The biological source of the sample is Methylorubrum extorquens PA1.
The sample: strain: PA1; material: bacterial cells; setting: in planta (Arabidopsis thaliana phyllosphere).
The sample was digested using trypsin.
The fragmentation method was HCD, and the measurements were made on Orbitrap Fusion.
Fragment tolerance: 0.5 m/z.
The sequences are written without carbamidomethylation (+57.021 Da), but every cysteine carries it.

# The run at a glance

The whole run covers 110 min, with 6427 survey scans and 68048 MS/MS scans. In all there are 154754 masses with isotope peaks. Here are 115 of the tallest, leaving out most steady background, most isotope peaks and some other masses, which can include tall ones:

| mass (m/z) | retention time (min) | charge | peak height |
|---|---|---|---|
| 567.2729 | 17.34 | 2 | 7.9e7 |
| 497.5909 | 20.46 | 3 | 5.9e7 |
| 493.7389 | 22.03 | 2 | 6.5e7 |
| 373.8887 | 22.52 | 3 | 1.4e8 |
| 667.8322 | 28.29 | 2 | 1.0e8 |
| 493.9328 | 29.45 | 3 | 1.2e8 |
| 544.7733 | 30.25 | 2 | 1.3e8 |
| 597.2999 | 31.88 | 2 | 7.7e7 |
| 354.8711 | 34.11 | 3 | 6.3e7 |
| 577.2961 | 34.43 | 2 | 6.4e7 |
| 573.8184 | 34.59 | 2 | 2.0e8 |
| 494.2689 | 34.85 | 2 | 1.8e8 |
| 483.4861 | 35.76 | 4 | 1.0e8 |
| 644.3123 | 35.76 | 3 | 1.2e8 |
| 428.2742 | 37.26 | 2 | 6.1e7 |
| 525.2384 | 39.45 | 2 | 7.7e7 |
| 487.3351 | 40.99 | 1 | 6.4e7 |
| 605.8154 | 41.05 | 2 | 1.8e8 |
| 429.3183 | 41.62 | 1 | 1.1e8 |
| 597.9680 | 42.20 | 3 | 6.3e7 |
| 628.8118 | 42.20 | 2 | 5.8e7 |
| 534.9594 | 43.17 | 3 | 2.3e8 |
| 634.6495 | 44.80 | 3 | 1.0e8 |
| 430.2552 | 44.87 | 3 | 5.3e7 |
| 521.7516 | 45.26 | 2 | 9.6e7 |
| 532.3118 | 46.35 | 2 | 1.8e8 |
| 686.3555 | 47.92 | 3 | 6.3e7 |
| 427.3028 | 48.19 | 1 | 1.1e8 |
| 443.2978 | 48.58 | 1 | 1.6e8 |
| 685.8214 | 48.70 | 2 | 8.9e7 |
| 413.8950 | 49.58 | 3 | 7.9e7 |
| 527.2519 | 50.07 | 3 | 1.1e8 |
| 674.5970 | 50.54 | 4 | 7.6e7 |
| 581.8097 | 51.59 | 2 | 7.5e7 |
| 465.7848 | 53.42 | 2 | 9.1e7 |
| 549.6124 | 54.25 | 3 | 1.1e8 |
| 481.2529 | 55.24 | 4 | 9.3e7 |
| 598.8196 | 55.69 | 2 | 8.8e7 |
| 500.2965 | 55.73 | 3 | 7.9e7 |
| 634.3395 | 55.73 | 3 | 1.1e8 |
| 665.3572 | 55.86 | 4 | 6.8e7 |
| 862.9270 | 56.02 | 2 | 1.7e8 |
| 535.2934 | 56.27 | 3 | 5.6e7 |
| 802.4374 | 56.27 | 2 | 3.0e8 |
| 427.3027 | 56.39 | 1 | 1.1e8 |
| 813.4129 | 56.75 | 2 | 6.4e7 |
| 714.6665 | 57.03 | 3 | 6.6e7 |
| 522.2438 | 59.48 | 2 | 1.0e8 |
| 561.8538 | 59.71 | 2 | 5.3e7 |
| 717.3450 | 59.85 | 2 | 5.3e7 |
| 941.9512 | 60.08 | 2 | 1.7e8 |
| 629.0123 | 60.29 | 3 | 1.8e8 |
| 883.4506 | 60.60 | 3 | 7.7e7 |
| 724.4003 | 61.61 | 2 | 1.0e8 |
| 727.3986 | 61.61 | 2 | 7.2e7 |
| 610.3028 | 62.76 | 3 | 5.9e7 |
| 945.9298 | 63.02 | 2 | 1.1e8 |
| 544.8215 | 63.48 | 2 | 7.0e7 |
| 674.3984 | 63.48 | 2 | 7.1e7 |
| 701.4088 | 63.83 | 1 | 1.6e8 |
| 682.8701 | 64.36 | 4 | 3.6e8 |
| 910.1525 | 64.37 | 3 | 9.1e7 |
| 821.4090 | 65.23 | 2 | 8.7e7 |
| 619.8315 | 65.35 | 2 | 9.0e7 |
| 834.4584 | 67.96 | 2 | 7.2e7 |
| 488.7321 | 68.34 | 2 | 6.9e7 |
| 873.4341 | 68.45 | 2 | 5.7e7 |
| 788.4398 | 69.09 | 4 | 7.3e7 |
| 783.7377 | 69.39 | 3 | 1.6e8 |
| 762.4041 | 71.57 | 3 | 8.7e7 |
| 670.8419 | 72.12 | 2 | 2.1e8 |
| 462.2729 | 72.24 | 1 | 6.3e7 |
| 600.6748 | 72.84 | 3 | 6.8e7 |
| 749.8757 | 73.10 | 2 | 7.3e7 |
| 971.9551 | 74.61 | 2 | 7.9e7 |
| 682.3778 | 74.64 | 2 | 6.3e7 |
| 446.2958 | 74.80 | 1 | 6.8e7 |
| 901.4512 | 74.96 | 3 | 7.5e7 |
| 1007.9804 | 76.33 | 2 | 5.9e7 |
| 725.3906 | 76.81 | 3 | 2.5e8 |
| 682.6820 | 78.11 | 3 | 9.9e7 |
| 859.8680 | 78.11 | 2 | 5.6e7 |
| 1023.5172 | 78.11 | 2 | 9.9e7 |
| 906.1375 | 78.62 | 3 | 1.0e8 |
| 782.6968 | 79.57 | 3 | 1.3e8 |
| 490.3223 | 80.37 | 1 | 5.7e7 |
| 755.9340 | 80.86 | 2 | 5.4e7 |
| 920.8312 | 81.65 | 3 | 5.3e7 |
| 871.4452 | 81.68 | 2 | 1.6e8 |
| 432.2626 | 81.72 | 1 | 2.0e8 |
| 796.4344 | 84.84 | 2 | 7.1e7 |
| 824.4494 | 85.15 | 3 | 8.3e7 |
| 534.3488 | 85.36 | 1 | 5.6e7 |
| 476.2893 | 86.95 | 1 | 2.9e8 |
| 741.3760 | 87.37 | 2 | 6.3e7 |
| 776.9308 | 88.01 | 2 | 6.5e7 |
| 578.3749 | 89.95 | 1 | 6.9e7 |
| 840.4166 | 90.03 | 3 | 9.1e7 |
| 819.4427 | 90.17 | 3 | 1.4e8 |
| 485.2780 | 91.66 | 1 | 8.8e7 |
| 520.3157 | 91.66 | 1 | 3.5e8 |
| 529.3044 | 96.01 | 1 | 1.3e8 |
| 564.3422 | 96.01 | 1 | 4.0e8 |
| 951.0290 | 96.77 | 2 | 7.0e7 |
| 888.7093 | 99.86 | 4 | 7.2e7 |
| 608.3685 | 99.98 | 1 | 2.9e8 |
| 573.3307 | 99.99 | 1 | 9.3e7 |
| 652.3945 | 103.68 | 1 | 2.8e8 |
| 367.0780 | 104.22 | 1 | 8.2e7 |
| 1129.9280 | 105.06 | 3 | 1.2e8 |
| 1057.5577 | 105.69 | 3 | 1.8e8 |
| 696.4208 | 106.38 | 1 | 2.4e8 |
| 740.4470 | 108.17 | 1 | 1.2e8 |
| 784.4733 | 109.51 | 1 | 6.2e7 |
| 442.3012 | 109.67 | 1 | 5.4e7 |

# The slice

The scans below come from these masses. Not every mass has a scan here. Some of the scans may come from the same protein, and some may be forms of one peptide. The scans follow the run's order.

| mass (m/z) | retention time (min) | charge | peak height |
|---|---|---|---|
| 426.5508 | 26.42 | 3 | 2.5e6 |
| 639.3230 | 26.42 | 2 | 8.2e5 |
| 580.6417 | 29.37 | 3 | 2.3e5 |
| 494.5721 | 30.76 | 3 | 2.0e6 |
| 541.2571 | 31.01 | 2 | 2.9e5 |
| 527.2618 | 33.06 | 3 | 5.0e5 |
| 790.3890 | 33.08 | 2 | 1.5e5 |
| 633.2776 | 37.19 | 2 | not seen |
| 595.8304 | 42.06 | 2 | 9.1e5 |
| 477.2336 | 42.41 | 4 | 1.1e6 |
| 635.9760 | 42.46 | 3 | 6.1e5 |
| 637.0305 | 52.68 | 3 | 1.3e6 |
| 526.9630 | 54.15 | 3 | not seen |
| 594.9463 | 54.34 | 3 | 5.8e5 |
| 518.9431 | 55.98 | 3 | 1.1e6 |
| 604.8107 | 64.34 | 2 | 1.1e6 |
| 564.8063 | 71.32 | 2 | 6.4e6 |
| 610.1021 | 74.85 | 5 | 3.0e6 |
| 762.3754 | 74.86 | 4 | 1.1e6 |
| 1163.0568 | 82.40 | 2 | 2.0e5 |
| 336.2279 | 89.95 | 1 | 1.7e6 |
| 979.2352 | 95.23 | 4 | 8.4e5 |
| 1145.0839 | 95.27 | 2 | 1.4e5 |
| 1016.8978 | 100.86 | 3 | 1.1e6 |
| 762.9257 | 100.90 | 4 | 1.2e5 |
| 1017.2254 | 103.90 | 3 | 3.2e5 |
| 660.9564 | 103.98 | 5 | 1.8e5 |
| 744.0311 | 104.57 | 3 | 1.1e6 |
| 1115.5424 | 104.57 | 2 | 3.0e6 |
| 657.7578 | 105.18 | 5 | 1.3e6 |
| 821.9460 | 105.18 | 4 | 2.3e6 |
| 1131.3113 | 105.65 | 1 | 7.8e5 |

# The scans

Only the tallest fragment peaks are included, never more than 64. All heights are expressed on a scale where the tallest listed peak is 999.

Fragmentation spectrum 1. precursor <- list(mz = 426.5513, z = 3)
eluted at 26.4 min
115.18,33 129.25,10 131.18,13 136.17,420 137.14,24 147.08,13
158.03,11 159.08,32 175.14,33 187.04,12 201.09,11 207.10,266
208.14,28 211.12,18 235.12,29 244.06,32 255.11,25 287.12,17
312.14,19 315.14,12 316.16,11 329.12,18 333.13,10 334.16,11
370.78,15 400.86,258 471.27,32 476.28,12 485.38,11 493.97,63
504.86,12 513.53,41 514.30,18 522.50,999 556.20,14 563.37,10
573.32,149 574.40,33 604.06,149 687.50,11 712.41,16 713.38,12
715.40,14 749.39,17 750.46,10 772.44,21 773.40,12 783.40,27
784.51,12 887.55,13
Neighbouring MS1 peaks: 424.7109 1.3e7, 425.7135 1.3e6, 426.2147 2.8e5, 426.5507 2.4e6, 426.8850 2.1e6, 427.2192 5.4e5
Peak labels:
- y_1, 175.14
- y_5, 573.32
- y_6(3+), 244.06
- y_7(2+), 400.86
- y_9(2+), 493.97
- y_10(2+), 522.50
- y_11(2+), 604.06
- b_2, 235.12
- y_2-NH3, 255.11
- y_7-NH3, 783.40
- a_2, 207.10
- immonium Y, 136.17
- y_5 isotope, 574.40
- y_7-NH3 isotope, 784.51
First choice: AYGGEARPFGPR
Reliability: 99%

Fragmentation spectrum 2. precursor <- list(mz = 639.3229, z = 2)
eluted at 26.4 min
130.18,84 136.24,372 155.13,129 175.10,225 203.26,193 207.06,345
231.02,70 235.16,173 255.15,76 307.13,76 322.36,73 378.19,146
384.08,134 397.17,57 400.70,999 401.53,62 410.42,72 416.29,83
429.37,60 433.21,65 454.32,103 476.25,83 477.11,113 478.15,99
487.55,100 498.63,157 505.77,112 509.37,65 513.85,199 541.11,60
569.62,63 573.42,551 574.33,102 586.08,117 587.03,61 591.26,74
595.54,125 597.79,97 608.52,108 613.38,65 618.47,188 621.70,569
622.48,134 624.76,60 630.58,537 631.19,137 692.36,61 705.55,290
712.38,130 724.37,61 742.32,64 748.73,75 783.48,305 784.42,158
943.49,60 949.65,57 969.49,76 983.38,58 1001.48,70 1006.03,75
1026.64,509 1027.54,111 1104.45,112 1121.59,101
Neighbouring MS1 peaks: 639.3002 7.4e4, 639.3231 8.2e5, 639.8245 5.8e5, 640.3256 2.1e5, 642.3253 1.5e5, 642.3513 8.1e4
The same neutral mass as scan 1, at another charge and at about the same time. Shared peaks include that scan's b_2, y_1, y_5 and y_7(2+).
Peak labels:
- y_1, 175.10
- y_4, 476.25
- y_5, 573.42
- y_7(2+), 400.70
- b_2, 235.16
- b_7, 705.55
- b_9, 949.65
- y_2-NH3, 255.15
- y_6-NH3, 712.38
- y_7-NH3, 783.48
- y_9-NH3, 969.49
- a_2, 207.06
- parent-H2O(2+), 630.58
- parent-NH3(2+), 631.19
- immonium Y, 136.24
- y_5 isotope, 574.33
First choice: AYGGEARPFGPR
Reliability: 99%

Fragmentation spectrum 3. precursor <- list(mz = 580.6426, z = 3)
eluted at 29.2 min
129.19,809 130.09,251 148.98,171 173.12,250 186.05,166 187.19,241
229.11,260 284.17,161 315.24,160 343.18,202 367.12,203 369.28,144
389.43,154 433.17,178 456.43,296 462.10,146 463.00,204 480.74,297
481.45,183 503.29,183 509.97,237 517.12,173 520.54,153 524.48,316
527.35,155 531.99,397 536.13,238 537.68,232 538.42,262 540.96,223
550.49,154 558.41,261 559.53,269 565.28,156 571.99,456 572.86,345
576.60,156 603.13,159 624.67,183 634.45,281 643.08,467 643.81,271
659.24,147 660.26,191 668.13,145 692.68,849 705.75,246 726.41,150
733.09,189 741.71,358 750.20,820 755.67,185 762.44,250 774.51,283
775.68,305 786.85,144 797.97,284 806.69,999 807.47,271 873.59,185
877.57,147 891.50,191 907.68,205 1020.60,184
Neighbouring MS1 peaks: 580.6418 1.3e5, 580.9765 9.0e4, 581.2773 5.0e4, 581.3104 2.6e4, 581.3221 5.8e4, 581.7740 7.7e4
Peak labels:
- y_7, 891.50
- y_11(2+), 643.08
- y_12(2+), 692.68
- y_12(3+), 462.10
- y_13(2+), 750.20
- y_14(2+), 806.69
- b_13(2+), 668.13
- b_15(3+), 531.99
- b_2 or y_1-H2O, 129.19
First choice: GALDVGAHKINEEMKK
Reliability: 99%

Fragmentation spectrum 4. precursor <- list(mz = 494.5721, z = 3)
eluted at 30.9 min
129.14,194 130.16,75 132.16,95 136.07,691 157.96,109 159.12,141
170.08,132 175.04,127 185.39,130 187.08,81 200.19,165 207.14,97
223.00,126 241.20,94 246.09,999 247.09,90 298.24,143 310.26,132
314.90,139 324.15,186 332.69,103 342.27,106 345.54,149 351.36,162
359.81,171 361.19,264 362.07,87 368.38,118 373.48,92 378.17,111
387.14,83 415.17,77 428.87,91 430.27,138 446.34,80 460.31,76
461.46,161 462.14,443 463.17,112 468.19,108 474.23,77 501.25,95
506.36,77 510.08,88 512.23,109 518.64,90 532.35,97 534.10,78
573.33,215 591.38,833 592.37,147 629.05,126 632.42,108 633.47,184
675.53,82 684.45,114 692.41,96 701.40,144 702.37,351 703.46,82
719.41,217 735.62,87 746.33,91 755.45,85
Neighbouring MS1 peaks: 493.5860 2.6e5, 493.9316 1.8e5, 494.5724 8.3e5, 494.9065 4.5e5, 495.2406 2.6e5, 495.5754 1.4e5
Peak labels:
- y_1, 175.04
- y_2, 246.09
- y_3, 361.19
- y_4, 462.14
- y_5, 591.38
- y_6, 719.41
- b_3, 430.27
- b_5, 692.41
- b_7(2+), 446.34
- b_4-NH3, 512.23
- immonium Y, 136.07
- immonium W, 159.12
- y_3 isotope, 362.07
- y_4 isotope, 463.17
- y_5 isotope, 592.37
First choice: WKDVYAQETDAR
Reliability: 99%

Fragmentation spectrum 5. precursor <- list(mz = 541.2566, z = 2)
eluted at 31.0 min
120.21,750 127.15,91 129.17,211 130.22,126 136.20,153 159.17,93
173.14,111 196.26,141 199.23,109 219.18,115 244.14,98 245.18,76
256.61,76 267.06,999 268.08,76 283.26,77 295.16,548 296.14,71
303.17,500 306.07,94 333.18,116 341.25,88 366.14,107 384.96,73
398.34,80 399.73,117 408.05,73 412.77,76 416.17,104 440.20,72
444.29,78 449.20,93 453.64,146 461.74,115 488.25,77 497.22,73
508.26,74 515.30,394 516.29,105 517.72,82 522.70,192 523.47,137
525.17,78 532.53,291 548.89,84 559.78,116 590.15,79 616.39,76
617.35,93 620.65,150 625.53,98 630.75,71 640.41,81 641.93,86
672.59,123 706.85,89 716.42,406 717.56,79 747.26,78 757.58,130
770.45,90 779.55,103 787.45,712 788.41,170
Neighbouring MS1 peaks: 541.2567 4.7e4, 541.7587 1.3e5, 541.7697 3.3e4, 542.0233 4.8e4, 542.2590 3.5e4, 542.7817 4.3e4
Peak labels:
- y_2, 303.17
- y_4, 515.30
- y_6, 716.42
- y_7, 787.45
- b_2, 295.16
- b_3, 366.14
- y_4-H2O, 497.22
- a_2, 267.06
- parent-H2O(2+), 532.53
- y_4 isotope, 516.29
- y_6 isotope, 717.56
- y_7 isotope, 788.41
First choice: FFASNPDQR
Reliability: 98%

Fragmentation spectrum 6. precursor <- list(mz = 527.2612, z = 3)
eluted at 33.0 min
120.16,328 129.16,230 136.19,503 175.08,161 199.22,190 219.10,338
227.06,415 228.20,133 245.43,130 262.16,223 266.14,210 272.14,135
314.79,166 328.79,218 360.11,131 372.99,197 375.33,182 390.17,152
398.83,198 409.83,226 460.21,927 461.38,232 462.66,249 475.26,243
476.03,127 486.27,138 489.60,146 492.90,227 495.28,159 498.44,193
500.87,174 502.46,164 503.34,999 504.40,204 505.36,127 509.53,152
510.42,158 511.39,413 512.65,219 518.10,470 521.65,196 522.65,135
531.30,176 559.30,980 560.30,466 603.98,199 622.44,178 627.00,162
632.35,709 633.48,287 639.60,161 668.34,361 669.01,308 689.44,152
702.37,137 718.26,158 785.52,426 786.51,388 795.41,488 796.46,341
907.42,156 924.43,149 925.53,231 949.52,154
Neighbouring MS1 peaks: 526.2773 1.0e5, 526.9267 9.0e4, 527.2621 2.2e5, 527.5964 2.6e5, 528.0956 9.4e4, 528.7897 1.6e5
Peak labels:
- y_1, 175.08
- y_2, 262.16
- y_3, 375.33
- y_4, 503.34
- y_5, 632.35
- y_6, 795.41
- y_7, 924.43
- y_7(2+), 462.66
- y_8(2+), 511.39
- y_11(2+), 669.01
- b_4, 460.21
- b_5, 559.30
- b_6(2+), 328.79
- b_7, 785.52
- y_4-NH3, 486.27
- y_7-NH3, 907.42
- immonium Y, 136.19
- b_4 isotope, 461.38
- y_4 isotope, 504.40
- b_5 isotope, 560.30
- y_5 isotope, 633.48
First choice: SRSEVPEYEQLSR
Reliability: 99%

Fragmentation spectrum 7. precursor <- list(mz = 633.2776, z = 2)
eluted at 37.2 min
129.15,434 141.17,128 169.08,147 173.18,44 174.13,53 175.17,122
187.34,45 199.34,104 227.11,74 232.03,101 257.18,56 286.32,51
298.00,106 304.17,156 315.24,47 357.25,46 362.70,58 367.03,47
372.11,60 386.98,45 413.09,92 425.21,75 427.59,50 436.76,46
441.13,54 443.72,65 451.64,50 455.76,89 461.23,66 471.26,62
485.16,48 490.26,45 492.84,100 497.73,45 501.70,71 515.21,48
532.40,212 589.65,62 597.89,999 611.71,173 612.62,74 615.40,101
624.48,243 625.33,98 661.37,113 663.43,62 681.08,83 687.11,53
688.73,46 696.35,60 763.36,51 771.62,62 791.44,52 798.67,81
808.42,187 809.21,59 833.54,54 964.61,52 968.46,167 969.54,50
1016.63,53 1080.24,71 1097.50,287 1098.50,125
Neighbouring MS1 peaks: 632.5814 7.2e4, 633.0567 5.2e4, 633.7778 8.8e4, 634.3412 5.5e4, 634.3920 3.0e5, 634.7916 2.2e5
Peak labels:
- y_1, 175.17
- y_2, 304.17
- y_4, 532.40
- y_5, 661.37
- y_6, 808.42
- y_7, 968.46
- y_8, 1097.50
- y_9(2+), 597.89
- b_2, 169.08
- b_7, 833.54
- y_4-NH3, 515.21
- y_6-NH3, 791.44
- a_2, 141.17
- parent-H2O(2+), 624.48
- y_7 isotope, 969.54
- y_8 isotope, 1098.50
First choice: APECFEVEER
Reliability: 99%

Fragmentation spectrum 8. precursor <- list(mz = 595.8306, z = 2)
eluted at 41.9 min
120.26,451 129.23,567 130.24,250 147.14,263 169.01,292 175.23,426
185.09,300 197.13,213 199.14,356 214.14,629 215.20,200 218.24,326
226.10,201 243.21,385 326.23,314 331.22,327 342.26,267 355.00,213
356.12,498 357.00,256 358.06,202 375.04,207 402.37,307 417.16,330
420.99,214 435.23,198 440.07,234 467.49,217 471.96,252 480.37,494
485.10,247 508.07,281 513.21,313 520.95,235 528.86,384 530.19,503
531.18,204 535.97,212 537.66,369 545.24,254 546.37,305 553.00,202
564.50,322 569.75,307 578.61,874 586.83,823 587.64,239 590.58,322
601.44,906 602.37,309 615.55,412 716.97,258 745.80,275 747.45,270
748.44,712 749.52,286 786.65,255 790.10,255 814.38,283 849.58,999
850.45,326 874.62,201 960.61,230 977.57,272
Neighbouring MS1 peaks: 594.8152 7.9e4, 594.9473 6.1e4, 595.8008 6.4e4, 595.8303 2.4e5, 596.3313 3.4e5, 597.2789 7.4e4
Peak labels:
- y_1, 147.14
- y_2, 218.24
- y_3, 331.22
- y_4, 402.37
- y_5, 530.19
- y_6, 601.44
- y_7, 748.44
- y_7(2+), 375.04
- y_8, 849.58
- y_9, 977.57
- y_10(2+), 546.37
- b_2, 214.14
- b_3, 342.26
- y_1-H2O, 129.23
- y_9-NH3, 960.61
- b_2-NH3, 197.13
- parent-H2O(2+), 586.83
- immonium F, 120.26
- y_5 isotope, 531.18
- y_6 isotope, 602.37
- y_7 isotope, 749.52
- y_8 isotope, 850.45
First choice: VNQTFAQALAK
Reliability: 99%

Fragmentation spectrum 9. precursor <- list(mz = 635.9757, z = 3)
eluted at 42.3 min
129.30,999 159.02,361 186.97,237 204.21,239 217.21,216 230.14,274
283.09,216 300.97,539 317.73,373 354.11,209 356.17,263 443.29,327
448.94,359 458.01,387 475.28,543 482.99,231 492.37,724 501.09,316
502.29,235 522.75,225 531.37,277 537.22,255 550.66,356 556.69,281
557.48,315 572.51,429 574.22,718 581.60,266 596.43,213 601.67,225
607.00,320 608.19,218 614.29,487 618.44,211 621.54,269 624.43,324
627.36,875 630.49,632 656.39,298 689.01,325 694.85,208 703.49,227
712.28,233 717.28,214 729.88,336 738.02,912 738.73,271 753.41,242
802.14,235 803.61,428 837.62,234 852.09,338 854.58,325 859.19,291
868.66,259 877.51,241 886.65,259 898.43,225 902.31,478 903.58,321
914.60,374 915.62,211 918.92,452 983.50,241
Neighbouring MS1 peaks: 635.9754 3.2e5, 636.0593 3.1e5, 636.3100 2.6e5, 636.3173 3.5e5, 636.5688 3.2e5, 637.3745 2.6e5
Peak labels:
- y_3, 475.28
- y_4, 574.22
- y_8, 902.31
- y_10(2+), 572.51
- y_12(2+), 694.85
- y_13(2+), 738.02
- y_13(3+), 492.37
- y_14(2+), 803.61
- b_2, 186.97
- b_3, 300.97
- b_3-H2O, 283.09
- b_10-H2O(2+), 537.22
- a_2, 159.02
First choice: ADNMSEDLKSGALVYHR
Reliability: 99%

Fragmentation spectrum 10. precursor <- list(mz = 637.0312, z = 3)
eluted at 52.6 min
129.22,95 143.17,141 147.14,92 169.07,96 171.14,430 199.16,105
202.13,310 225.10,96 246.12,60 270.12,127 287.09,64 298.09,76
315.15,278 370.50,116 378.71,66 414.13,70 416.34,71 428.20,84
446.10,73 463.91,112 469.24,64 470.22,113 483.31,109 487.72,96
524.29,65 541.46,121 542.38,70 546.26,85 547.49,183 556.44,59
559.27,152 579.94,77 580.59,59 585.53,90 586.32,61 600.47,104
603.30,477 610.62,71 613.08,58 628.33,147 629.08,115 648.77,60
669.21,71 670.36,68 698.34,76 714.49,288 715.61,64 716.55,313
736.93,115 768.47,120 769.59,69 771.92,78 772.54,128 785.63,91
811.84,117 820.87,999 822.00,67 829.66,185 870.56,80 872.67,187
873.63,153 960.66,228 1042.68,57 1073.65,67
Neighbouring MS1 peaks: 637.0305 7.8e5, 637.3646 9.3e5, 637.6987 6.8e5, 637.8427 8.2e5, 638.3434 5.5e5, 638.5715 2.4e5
Peak labels:
- y_1, 147.14
- y_2, 246.12
- y_4, 416.34
- y_6, 600.47
- y_8, 714.49
- y_9, 785.63
- y_10, 872.67
- y_12, 1042.68
- y_17(2+), 771.92
- y_18(2+), 820.87
- y_18(3+), 547.49
- y_19(3+), 580.59
- b_2, 171.14
- b_3, 270.12
- y_1-H2O, 129.22
- y_9-NH3, 768.47
- a_2, 143.17
- b_10(2+) or y_5-NH3, 470.22
- y_8 isotope, 715.61
- y_9-NH3 isotope, 769.59
First choice: VAVPAEGKDAVSAGGLAVAVK
Reliability: 99%

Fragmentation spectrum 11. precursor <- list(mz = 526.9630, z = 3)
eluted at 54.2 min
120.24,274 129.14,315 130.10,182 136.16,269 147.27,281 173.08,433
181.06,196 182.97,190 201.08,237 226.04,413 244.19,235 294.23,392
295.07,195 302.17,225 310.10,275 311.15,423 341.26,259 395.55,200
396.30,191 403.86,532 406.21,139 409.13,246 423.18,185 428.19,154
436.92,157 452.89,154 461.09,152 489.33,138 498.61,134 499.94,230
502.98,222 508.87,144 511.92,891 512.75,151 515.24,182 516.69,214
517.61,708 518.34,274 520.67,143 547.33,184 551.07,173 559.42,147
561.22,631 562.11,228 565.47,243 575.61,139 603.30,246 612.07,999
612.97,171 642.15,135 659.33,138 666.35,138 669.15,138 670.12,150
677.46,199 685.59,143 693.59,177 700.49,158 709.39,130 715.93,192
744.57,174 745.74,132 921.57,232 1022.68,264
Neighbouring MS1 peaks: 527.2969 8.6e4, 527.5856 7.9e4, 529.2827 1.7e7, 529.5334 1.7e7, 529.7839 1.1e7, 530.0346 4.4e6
Peak labels:
- y_1, 147.27
- y_2, 310.10
- y_5, 565.47
- y_6, 693.59
- y_7(2+), 403.86
- y_8, 921.57
- y_9, 1022.68
- y_9(2+), 511.92
- y_10(2+), 561.22
- y_11(2+), 612.07
- b_2, 244.19
- y_1-H2O, 129.14
- y_5-H2O, 547.33
- immonium Y, 136.16
First choice: ENITVTDIKGVVYK
Reliability: 99%

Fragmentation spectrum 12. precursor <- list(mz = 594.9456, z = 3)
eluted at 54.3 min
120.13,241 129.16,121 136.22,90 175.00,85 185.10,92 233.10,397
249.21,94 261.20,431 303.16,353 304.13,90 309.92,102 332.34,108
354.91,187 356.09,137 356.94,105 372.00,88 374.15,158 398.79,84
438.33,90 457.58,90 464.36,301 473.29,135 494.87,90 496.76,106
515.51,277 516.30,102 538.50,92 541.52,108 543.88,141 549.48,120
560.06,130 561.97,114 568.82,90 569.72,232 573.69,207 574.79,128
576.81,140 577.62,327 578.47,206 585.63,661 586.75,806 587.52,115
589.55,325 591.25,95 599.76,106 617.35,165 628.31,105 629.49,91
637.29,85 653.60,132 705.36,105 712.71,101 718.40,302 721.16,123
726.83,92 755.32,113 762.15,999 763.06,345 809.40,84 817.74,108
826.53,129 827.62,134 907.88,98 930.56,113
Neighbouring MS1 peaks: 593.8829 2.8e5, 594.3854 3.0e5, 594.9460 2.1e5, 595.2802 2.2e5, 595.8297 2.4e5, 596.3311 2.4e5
Peak labels:
- y_2, 303.16
- y_4, 515.51
- y_9(2+), 541.52
- y_12(2+), 726.83
- y_13(2+), 762.15
- y_14(2+), 826.53
- b_2, 261.20
- b_3, 332.34
- b_10(2+), 577.62
- a_2, 233.10
- immonium F, 120.13
First choice: MEAVDRFFASNPDQR
Reliability: 95%

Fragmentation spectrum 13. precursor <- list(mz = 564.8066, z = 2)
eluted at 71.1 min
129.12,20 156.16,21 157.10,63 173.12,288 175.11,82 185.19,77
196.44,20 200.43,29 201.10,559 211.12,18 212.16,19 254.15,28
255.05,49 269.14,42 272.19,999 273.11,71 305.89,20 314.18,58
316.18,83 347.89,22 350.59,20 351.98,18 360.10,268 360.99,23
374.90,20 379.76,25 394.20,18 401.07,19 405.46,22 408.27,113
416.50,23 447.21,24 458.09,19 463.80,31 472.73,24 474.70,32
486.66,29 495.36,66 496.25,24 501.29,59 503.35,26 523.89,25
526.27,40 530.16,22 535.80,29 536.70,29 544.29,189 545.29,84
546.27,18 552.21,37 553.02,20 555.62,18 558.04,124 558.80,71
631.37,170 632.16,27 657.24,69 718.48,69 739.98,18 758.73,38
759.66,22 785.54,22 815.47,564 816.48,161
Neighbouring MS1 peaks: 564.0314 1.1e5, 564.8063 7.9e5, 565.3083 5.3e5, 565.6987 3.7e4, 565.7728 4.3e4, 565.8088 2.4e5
Peak labels:
- y_1, 175.11
- y_2, 272.19
- y_5, 631.37
- y_5(2+), 316.18
- y_6(2+), 360.10
- y_7, 815.47
- y_7(2+), 408.27
- b_2, 201.10
- b_3, 314.18
- y_1-H2O, 157.10
- y_2-H2O, 254.15
- a_2, 173.12
- y_7 isotope, 816.48
First choice: SLIPSPFDPR
Reliability: 99%

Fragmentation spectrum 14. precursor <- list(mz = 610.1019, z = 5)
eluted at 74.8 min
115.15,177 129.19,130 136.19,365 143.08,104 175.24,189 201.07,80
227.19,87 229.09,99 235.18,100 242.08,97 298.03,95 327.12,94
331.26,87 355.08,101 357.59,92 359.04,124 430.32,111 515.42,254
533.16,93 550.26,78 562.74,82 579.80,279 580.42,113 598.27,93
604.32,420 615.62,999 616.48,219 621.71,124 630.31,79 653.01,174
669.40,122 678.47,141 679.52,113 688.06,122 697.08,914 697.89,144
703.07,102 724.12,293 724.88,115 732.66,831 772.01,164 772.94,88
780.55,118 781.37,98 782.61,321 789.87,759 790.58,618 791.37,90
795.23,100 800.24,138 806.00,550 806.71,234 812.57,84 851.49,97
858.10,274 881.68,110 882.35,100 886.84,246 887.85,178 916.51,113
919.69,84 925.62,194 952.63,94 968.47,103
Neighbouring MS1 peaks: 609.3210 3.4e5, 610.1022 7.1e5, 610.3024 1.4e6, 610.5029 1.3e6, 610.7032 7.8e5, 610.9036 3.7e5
Peak labels:
- y_1, 175.24
- y_10(2+), 615.62
- y_11(2+), 697.08
- y_12(2+), 732.66
- y_13(2+), 789.87
- y_21(3+), 806.00
- b_2, 143.08
- b_6, 533.16
- b_10, 916.51
- b_14(2+), 678.47
- a_2, 115.15
- a_7, 604.32
- immonium Y, 136.19
First choice: AAMDSGVAGRPVENIDAYAESLDRFVHR
Reliability: 99%

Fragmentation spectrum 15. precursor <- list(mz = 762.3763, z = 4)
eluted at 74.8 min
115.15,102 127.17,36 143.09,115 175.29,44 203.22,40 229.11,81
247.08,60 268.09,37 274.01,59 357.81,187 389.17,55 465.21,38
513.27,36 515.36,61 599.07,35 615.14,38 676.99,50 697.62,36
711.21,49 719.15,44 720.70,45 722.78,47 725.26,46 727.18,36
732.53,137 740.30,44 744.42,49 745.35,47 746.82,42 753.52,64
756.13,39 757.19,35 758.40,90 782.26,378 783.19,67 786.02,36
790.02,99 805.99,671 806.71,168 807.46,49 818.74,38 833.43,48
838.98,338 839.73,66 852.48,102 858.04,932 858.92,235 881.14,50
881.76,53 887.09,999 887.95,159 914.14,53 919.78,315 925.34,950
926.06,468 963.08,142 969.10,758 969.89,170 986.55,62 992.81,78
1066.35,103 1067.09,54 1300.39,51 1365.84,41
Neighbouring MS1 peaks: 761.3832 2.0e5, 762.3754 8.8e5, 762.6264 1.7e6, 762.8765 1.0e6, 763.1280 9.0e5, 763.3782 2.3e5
The same neutral mass as scan 14, in a different charge state and at about the same time. The peaks in common include scan 14's b_2, y_1, y_12(2+), y_13(2+) and y_21(3+).
Peak labels:
- y_1, 175.29
- y_5(2+), 357.81
- y_12(2+), 732.53
- y_13(2+), 790.02
- y_18(2+), 1066.35
- y_18(3+), 711.21
- y_20(3+), 782.26
- y_21(3+), 805.99
- y_22(3+), 838.98
- y_23(3+), 858.04
- y_24(3+), 887.09
- y_25(3+), 925.34
- y_26(3+), 969.10
- b_2, 143.09
- b_3, 274.01
- b_4, 389.17
- a_2, 115.15
First choice: AAMDSGVAGRPVENIDAYAESLDRFVHR
Reliability: 99%

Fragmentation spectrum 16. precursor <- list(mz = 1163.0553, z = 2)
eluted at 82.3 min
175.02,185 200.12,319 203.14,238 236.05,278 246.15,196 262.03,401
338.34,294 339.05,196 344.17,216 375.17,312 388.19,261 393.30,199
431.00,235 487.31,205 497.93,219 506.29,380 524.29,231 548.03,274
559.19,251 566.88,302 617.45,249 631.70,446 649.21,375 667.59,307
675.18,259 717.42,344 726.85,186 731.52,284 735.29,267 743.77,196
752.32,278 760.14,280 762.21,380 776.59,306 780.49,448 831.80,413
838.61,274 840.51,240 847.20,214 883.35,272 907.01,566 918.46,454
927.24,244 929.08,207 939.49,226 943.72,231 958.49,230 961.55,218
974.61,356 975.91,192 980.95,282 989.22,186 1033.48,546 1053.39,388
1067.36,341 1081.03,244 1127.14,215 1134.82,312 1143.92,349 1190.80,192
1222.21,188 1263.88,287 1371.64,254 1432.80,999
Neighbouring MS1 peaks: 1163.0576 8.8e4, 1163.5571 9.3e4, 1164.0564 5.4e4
Peak labels:
- y_2, 262.03
- y_3, 375.17
- y_5, 617.45
- y_7, 831.80
- y_8, 918.46
- y_9, 1033.48
- y_10, 1134.82
- y_11(2+), 631.70
- y_13, 1432.80
- b_2, 203.14
- b_7, 780.49
- b_6-H2O, 649.21
- a_3, 246.15
- a_5, 524.29
- a_7, 752.32
- y_1 or a_2, 175.02
First choice: AMADYDLIGLQTDSDVQNLSR
Reliability: 99%

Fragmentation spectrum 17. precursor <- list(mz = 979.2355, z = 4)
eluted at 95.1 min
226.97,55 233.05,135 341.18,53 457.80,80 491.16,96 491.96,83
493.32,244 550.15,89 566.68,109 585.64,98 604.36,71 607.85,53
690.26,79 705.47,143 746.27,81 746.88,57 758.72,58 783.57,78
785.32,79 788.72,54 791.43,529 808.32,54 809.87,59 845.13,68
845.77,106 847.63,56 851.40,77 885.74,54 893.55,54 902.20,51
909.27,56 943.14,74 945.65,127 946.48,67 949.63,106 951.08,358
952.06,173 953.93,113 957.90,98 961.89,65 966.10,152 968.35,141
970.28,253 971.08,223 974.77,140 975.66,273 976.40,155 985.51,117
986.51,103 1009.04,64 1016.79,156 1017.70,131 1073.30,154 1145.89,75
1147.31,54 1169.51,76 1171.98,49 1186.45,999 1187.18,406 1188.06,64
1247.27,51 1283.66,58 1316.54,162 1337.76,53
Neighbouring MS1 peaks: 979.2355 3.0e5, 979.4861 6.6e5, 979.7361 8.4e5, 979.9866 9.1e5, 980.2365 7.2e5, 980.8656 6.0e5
Peak labels:
- y_7, 808.32
- y_15(2+), 845.13
- y_17(2+), 951.08
- y_18(2+), 1016.79
- y_19(2+), 1073.30
- y_21(2+), 1186.45
- y_22(3+), 845.77
- y_23(2+), 1316.54
- b_7, 783.57
- b_8(2+), 457.80
- b_9, 985.51
- b_10(2+), 550.15
- b_11, 1169.51
- b_11(2+), 585.64
- b_12, 1283.66
- b_16(2+), 885.74
- b_9-NH3, 968.35
- y_4 or b_9(2+), 493.32
- y_21(3+) or y_7-NH3, 791.43
- parent-H2O(4+), 974.77
First choice: MAEKPLIMALANPYPEIMPDLAEQARPDAMICTGR
Reliability: 99%

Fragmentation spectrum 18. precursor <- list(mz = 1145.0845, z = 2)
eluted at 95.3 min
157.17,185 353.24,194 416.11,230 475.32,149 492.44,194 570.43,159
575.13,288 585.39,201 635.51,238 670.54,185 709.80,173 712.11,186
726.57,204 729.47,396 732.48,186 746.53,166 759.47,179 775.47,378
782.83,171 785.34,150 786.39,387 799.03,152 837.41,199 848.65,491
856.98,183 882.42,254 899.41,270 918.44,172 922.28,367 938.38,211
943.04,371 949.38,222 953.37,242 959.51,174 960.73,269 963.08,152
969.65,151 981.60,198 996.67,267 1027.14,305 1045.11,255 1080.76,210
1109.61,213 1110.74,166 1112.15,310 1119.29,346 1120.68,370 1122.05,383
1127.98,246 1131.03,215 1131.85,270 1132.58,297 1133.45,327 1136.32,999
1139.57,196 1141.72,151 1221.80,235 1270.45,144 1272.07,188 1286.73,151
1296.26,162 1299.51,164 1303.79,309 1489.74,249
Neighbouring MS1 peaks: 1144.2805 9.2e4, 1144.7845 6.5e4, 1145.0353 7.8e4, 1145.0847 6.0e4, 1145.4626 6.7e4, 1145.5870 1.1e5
Peak labels:
- y_7, 848.65
- y_8, 949.38
- y_11, 1303.79
- y_13, 1489.74
- y_17(2+), 953.37
- b_2, 157.17
- y_4-H2O, 492.44
- y_11-NH3, 1286.73
- b_7-NH3, 670.54
- parent-H2O(2+), 1136.32
First choice: VGDINGMLGEPAWTPIQYVTK
Reliability: 90%

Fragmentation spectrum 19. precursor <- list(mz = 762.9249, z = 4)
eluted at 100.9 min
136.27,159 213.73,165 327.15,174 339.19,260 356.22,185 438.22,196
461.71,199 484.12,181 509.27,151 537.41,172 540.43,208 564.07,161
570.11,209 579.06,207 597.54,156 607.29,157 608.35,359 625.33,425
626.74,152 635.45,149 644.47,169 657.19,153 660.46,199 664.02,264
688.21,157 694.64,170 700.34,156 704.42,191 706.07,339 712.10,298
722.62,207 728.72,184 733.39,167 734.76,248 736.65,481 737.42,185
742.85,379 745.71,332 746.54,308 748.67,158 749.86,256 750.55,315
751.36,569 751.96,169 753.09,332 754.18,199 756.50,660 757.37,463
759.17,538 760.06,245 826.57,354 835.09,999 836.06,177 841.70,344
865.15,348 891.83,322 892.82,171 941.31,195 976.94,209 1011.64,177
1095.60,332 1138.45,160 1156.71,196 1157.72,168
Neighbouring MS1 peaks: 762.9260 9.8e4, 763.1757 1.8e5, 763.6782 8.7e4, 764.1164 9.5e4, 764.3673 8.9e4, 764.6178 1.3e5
Peak labels:
- y_6, 660.46
- y_11, 1156.71
- y_11(2+), 579.06
- y_13(2+), 664.02
- y_15(2+), 749.86
- y_17(2+), 835.09
- y_18(2+), 891.83
- y_19(2+), 941.31
- y_20(2+), 976.94
- b_3, 356.22
- b_6, 625.33
- b_3-NH3, 339.19
- b_5-NH3, 509.27
- b_6-NH3, 608.35
- b_4-NH3 or y_8(2+), 438.22
- b_6-H2O or y_12(2+), 607.29
- y_11 isotope, 1157.72
First choice: QNLVAVLSNGTAVLGLGDIGPLASKPVMEGK
Reliability: 99%

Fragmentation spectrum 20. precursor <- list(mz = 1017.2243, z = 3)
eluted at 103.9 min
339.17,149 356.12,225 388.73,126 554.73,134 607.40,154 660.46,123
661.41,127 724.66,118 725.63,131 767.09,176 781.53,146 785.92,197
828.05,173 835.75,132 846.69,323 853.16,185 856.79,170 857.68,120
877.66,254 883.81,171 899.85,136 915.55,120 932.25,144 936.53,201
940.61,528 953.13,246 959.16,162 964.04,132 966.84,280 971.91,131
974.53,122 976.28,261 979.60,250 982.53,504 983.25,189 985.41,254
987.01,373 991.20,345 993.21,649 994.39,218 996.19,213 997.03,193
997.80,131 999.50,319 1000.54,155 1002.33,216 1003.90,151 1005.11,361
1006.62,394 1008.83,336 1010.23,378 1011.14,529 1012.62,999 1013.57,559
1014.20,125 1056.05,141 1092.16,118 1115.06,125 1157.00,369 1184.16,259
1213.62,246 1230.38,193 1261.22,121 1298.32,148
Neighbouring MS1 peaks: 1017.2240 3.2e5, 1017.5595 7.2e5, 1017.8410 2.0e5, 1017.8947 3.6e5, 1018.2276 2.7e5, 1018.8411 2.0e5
Peak labels: -
First choice: none found

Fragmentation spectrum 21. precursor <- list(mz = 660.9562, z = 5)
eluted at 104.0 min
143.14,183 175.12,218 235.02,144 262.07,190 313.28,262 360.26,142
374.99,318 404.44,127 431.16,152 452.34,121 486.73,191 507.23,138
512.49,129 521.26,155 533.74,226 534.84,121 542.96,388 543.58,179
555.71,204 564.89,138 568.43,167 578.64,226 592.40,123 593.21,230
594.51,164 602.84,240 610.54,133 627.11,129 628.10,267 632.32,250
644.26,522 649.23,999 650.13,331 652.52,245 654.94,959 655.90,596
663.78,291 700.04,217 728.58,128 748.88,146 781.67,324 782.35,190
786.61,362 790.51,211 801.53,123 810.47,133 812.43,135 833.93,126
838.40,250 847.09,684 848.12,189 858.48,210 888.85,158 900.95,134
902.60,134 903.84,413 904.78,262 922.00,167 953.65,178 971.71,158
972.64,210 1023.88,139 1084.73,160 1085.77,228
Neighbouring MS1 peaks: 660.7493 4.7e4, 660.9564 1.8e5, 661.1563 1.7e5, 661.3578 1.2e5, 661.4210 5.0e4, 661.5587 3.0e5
Peak labels:
- y_1, 175.12
- y_3, 360.26
- y_4, 431.16
- y_7, 786.61
- y_9, 971.71
- y_10, 1084.73
- y_10(2+), 542.96
- y_12(2+), 628.10
- y_15(2+), 748.88
- y_19(3+), 632.32
- b_2, 262.07
- b_3, 374.99
- b_14(2+), 790.51
- b_15(2+), 847.09
- b_16(2+), 903.84
First choice: M[+15.9949]NIPVFHDDQHGTAIIVAAAVLNALELAGKR
Reliability: 99%

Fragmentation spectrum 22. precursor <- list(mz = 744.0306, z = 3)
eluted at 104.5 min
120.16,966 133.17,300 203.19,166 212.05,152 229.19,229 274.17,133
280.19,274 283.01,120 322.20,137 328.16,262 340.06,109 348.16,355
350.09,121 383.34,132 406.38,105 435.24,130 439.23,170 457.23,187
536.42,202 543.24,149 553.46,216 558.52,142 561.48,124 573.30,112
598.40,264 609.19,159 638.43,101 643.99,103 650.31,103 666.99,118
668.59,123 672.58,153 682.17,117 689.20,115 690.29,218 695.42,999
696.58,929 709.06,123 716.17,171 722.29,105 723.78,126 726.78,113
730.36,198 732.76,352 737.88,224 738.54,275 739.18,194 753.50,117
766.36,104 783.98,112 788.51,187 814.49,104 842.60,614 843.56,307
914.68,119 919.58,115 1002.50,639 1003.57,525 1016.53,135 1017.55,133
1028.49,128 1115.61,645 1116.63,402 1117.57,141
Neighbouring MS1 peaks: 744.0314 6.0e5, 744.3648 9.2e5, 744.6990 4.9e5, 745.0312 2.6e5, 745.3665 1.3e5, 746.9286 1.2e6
Peak labels:
- y_2, 322.20
- y_3, 435.24
- y_4, 598.40
- y_5, 695.42
- y_5(2+), 348.16
- y_6, 842.60
- y_7, 1002.50
- b_2, 203.19
- b_7, 788.51
- b_9, 1016.53
- b_17(2+), 1028.49
- b_5-H2O, 543.24
- b_10(2+) or y_8(2+), 558.52
- y_8 or b_10, 1115.61
- immonium F, 120.16
- y_6 isotope, 843.56
First choice: SDFPNQVNNVLCFPYIFR
Reliability: 99%

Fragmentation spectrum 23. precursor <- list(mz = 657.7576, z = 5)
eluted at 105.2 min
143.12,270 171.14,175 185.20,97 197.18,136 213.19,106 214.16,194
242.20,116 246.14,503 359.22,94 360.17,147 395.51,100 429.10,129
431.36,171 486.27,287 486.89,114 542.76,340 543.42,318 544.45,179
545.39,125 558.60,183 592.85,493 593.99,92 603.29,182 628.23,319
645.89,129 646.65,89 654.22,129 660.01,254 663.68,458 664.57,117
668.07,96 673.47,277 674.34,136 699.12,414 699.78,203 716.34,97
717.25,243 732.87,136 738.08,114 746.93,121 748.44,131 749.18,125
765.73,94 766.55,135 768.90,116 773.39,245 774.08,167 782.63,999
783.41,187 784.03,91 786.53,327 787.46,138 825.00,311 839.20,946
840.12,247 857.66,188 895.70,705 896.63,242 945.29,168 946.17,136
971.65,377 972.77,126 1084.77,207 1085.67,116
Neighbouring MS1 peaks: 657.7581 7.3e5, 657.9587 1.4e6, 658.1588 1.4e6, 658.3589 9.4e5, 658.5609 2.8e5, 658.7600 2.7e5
Relative to scan 21, the neutral mass is about 15.99 Da lighter. The peaks in common include scan 21's y_3, y_4, y_7, y_9, y_10, y_12(2+) and y_15(2+). Shifted by that mass, divided by the ion's charge: that scan's b_2 to 246.14, b_3 to 359.22, b_14(2+) to 782.63, b_15(2+) to 839.20, b_16(2+) to 895.70.
Peak labels:
- y_3, 360.17
- y_4, 431.36
- y_5, 544.45
- y_6, 673.47
- y_7, 786.53
- y_8, 857.66
- y_9, 971.65
- y_10, 1084.77
- y_12(2+), 628.23
- y_13(2+), 663.68
- y_14(2+), 699.12
- y_15(2+), 748.44
- b_2, 246.14
- b_3, 359.22
- b_11(2+), 668.07
- b_13(2+), 746.93
- b_14(2+), 782.63
- b_15(2+), 839.20
- b_16(2+), 895.70
- b_17(2+), 945.29
- y_6 isotope, 674.34
- y_7 isotope, 787.46
- y_9 isotope, 972.77
- y_10 isotope, 1085.67
First choice: MNIPVFHDDQHGTAIIVAAAVLNALELAGKR
Reliability: 99%

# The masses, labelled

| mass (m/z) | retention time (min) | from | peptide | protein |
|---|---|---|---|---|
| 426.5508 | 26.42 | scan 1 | AYGGEARPFGPR | dme |
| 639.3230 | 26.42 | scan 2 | AYGGEARPFGPR | dme |
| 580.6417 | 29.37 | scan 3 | GALDVGAHKINEEMKK | dme |
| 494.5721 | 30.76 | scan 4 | WKDVYAQETDAR | dme |
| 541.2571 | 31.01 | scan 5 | FFASNPDQR | otsA |
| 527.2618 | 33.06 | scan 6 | SRSEVPEYEQLSR | otsA |
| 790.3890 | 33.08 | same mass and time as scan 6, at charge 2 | SRSEVPEYEQLSR | otsA |
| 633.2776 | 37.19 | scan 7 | APECFEVEER | dme |
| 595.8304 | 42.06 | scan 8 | VNQTFAQALAK | otsA |
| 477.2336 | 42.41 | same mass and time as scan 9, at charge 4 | ADNMSEDLKSGALVYHR | dme |
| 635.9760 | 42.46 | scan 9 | ADNMSEDLKSGALVYHR | dme |
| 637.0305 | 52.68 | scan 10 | VAVPAEGKDAVSAGGLAVAVK | otsA |
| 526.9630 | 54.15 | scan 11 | ENITVTDIKGVVYK | dme |
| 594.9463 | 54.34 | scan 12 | MEAVDRFFASNPDQR | otsA |
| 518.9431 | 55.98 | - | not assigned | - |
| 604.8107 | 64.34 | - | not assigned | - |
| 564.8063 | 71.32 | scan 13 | SLIPSPFDPR | dme |
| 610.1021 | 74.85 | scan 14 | AAMDSGVAGRPVENIDAYAESLDRFVHR | dme |
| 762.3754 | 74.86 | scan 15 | AAMDSGVAGRPVENIDAYAESLDRFVHR | dme |
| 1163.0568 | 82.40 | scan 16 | AMADYDLIGLQTDSDVQNLSR | otsA |
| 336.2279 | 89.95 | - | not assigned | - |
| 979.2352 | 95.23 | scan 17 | MAEKPLIMALANPYPEIMPDLAEQARPDAMICTGR | dme |
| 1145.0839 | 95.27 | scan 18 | VGDINGMLGEPAWTPIQYVTK | otsA |
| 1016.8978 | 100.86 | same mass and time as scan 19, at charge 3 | QNLVAVLSNGTAVLGLGDIGPLASKPVMEGK | dme |
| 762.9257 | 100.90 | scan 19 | QNLVAVLSNGTAVLGLGDIGPLASKPVMEGK | dme |
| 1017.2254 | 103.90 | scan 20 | not assigned | - |
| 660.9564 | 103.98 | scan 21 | M[+15.9949]NIPVFHDDQHGTAIIVAAAVLNALELAGKR | dme |
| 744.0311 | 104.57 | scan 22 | SDFPNQVNNVLCFPYIFR | dme |
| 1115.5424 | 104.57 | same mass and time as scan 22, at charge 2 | SDFPNQVNNVLCFPYIFR | dme |
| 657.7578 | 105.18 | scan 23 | MNIPVFHDDQHGTAIIVAAAVLNALELAGKR | dme |
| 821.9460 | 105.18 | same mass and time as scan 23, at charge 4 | MNIPVFHDDQHGTAIIVAAAVLNALELAGKR | dme |
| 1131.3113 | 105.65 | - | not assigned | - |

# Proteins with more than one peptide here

- Scans 1, 2, 3, 4, 7, 9, 11, 13, 14, 15, 17, 19, 21, 22 and 23: 12 peptides of NAD-dependent malic enzyme (dme, A0A1S1P810, Methylorubrum extorquens). These scans cover residues 2-18, 68-98, 144-153, 158-188, 218-231, 240-251, 280-348, 369-390 and 402-429 of its 777 residues.
- Scans 5, 6, 8, 10, 12, 16 and 18: 7 peptides of Trehalose-6-phosphate synthase (otsA, A0A1S1P7S5, Methylorubrum extorquens). These scans cover residues 11-31, 112-122, 179-199, 278-292, 304-316 and 322-342 of its 474 residues.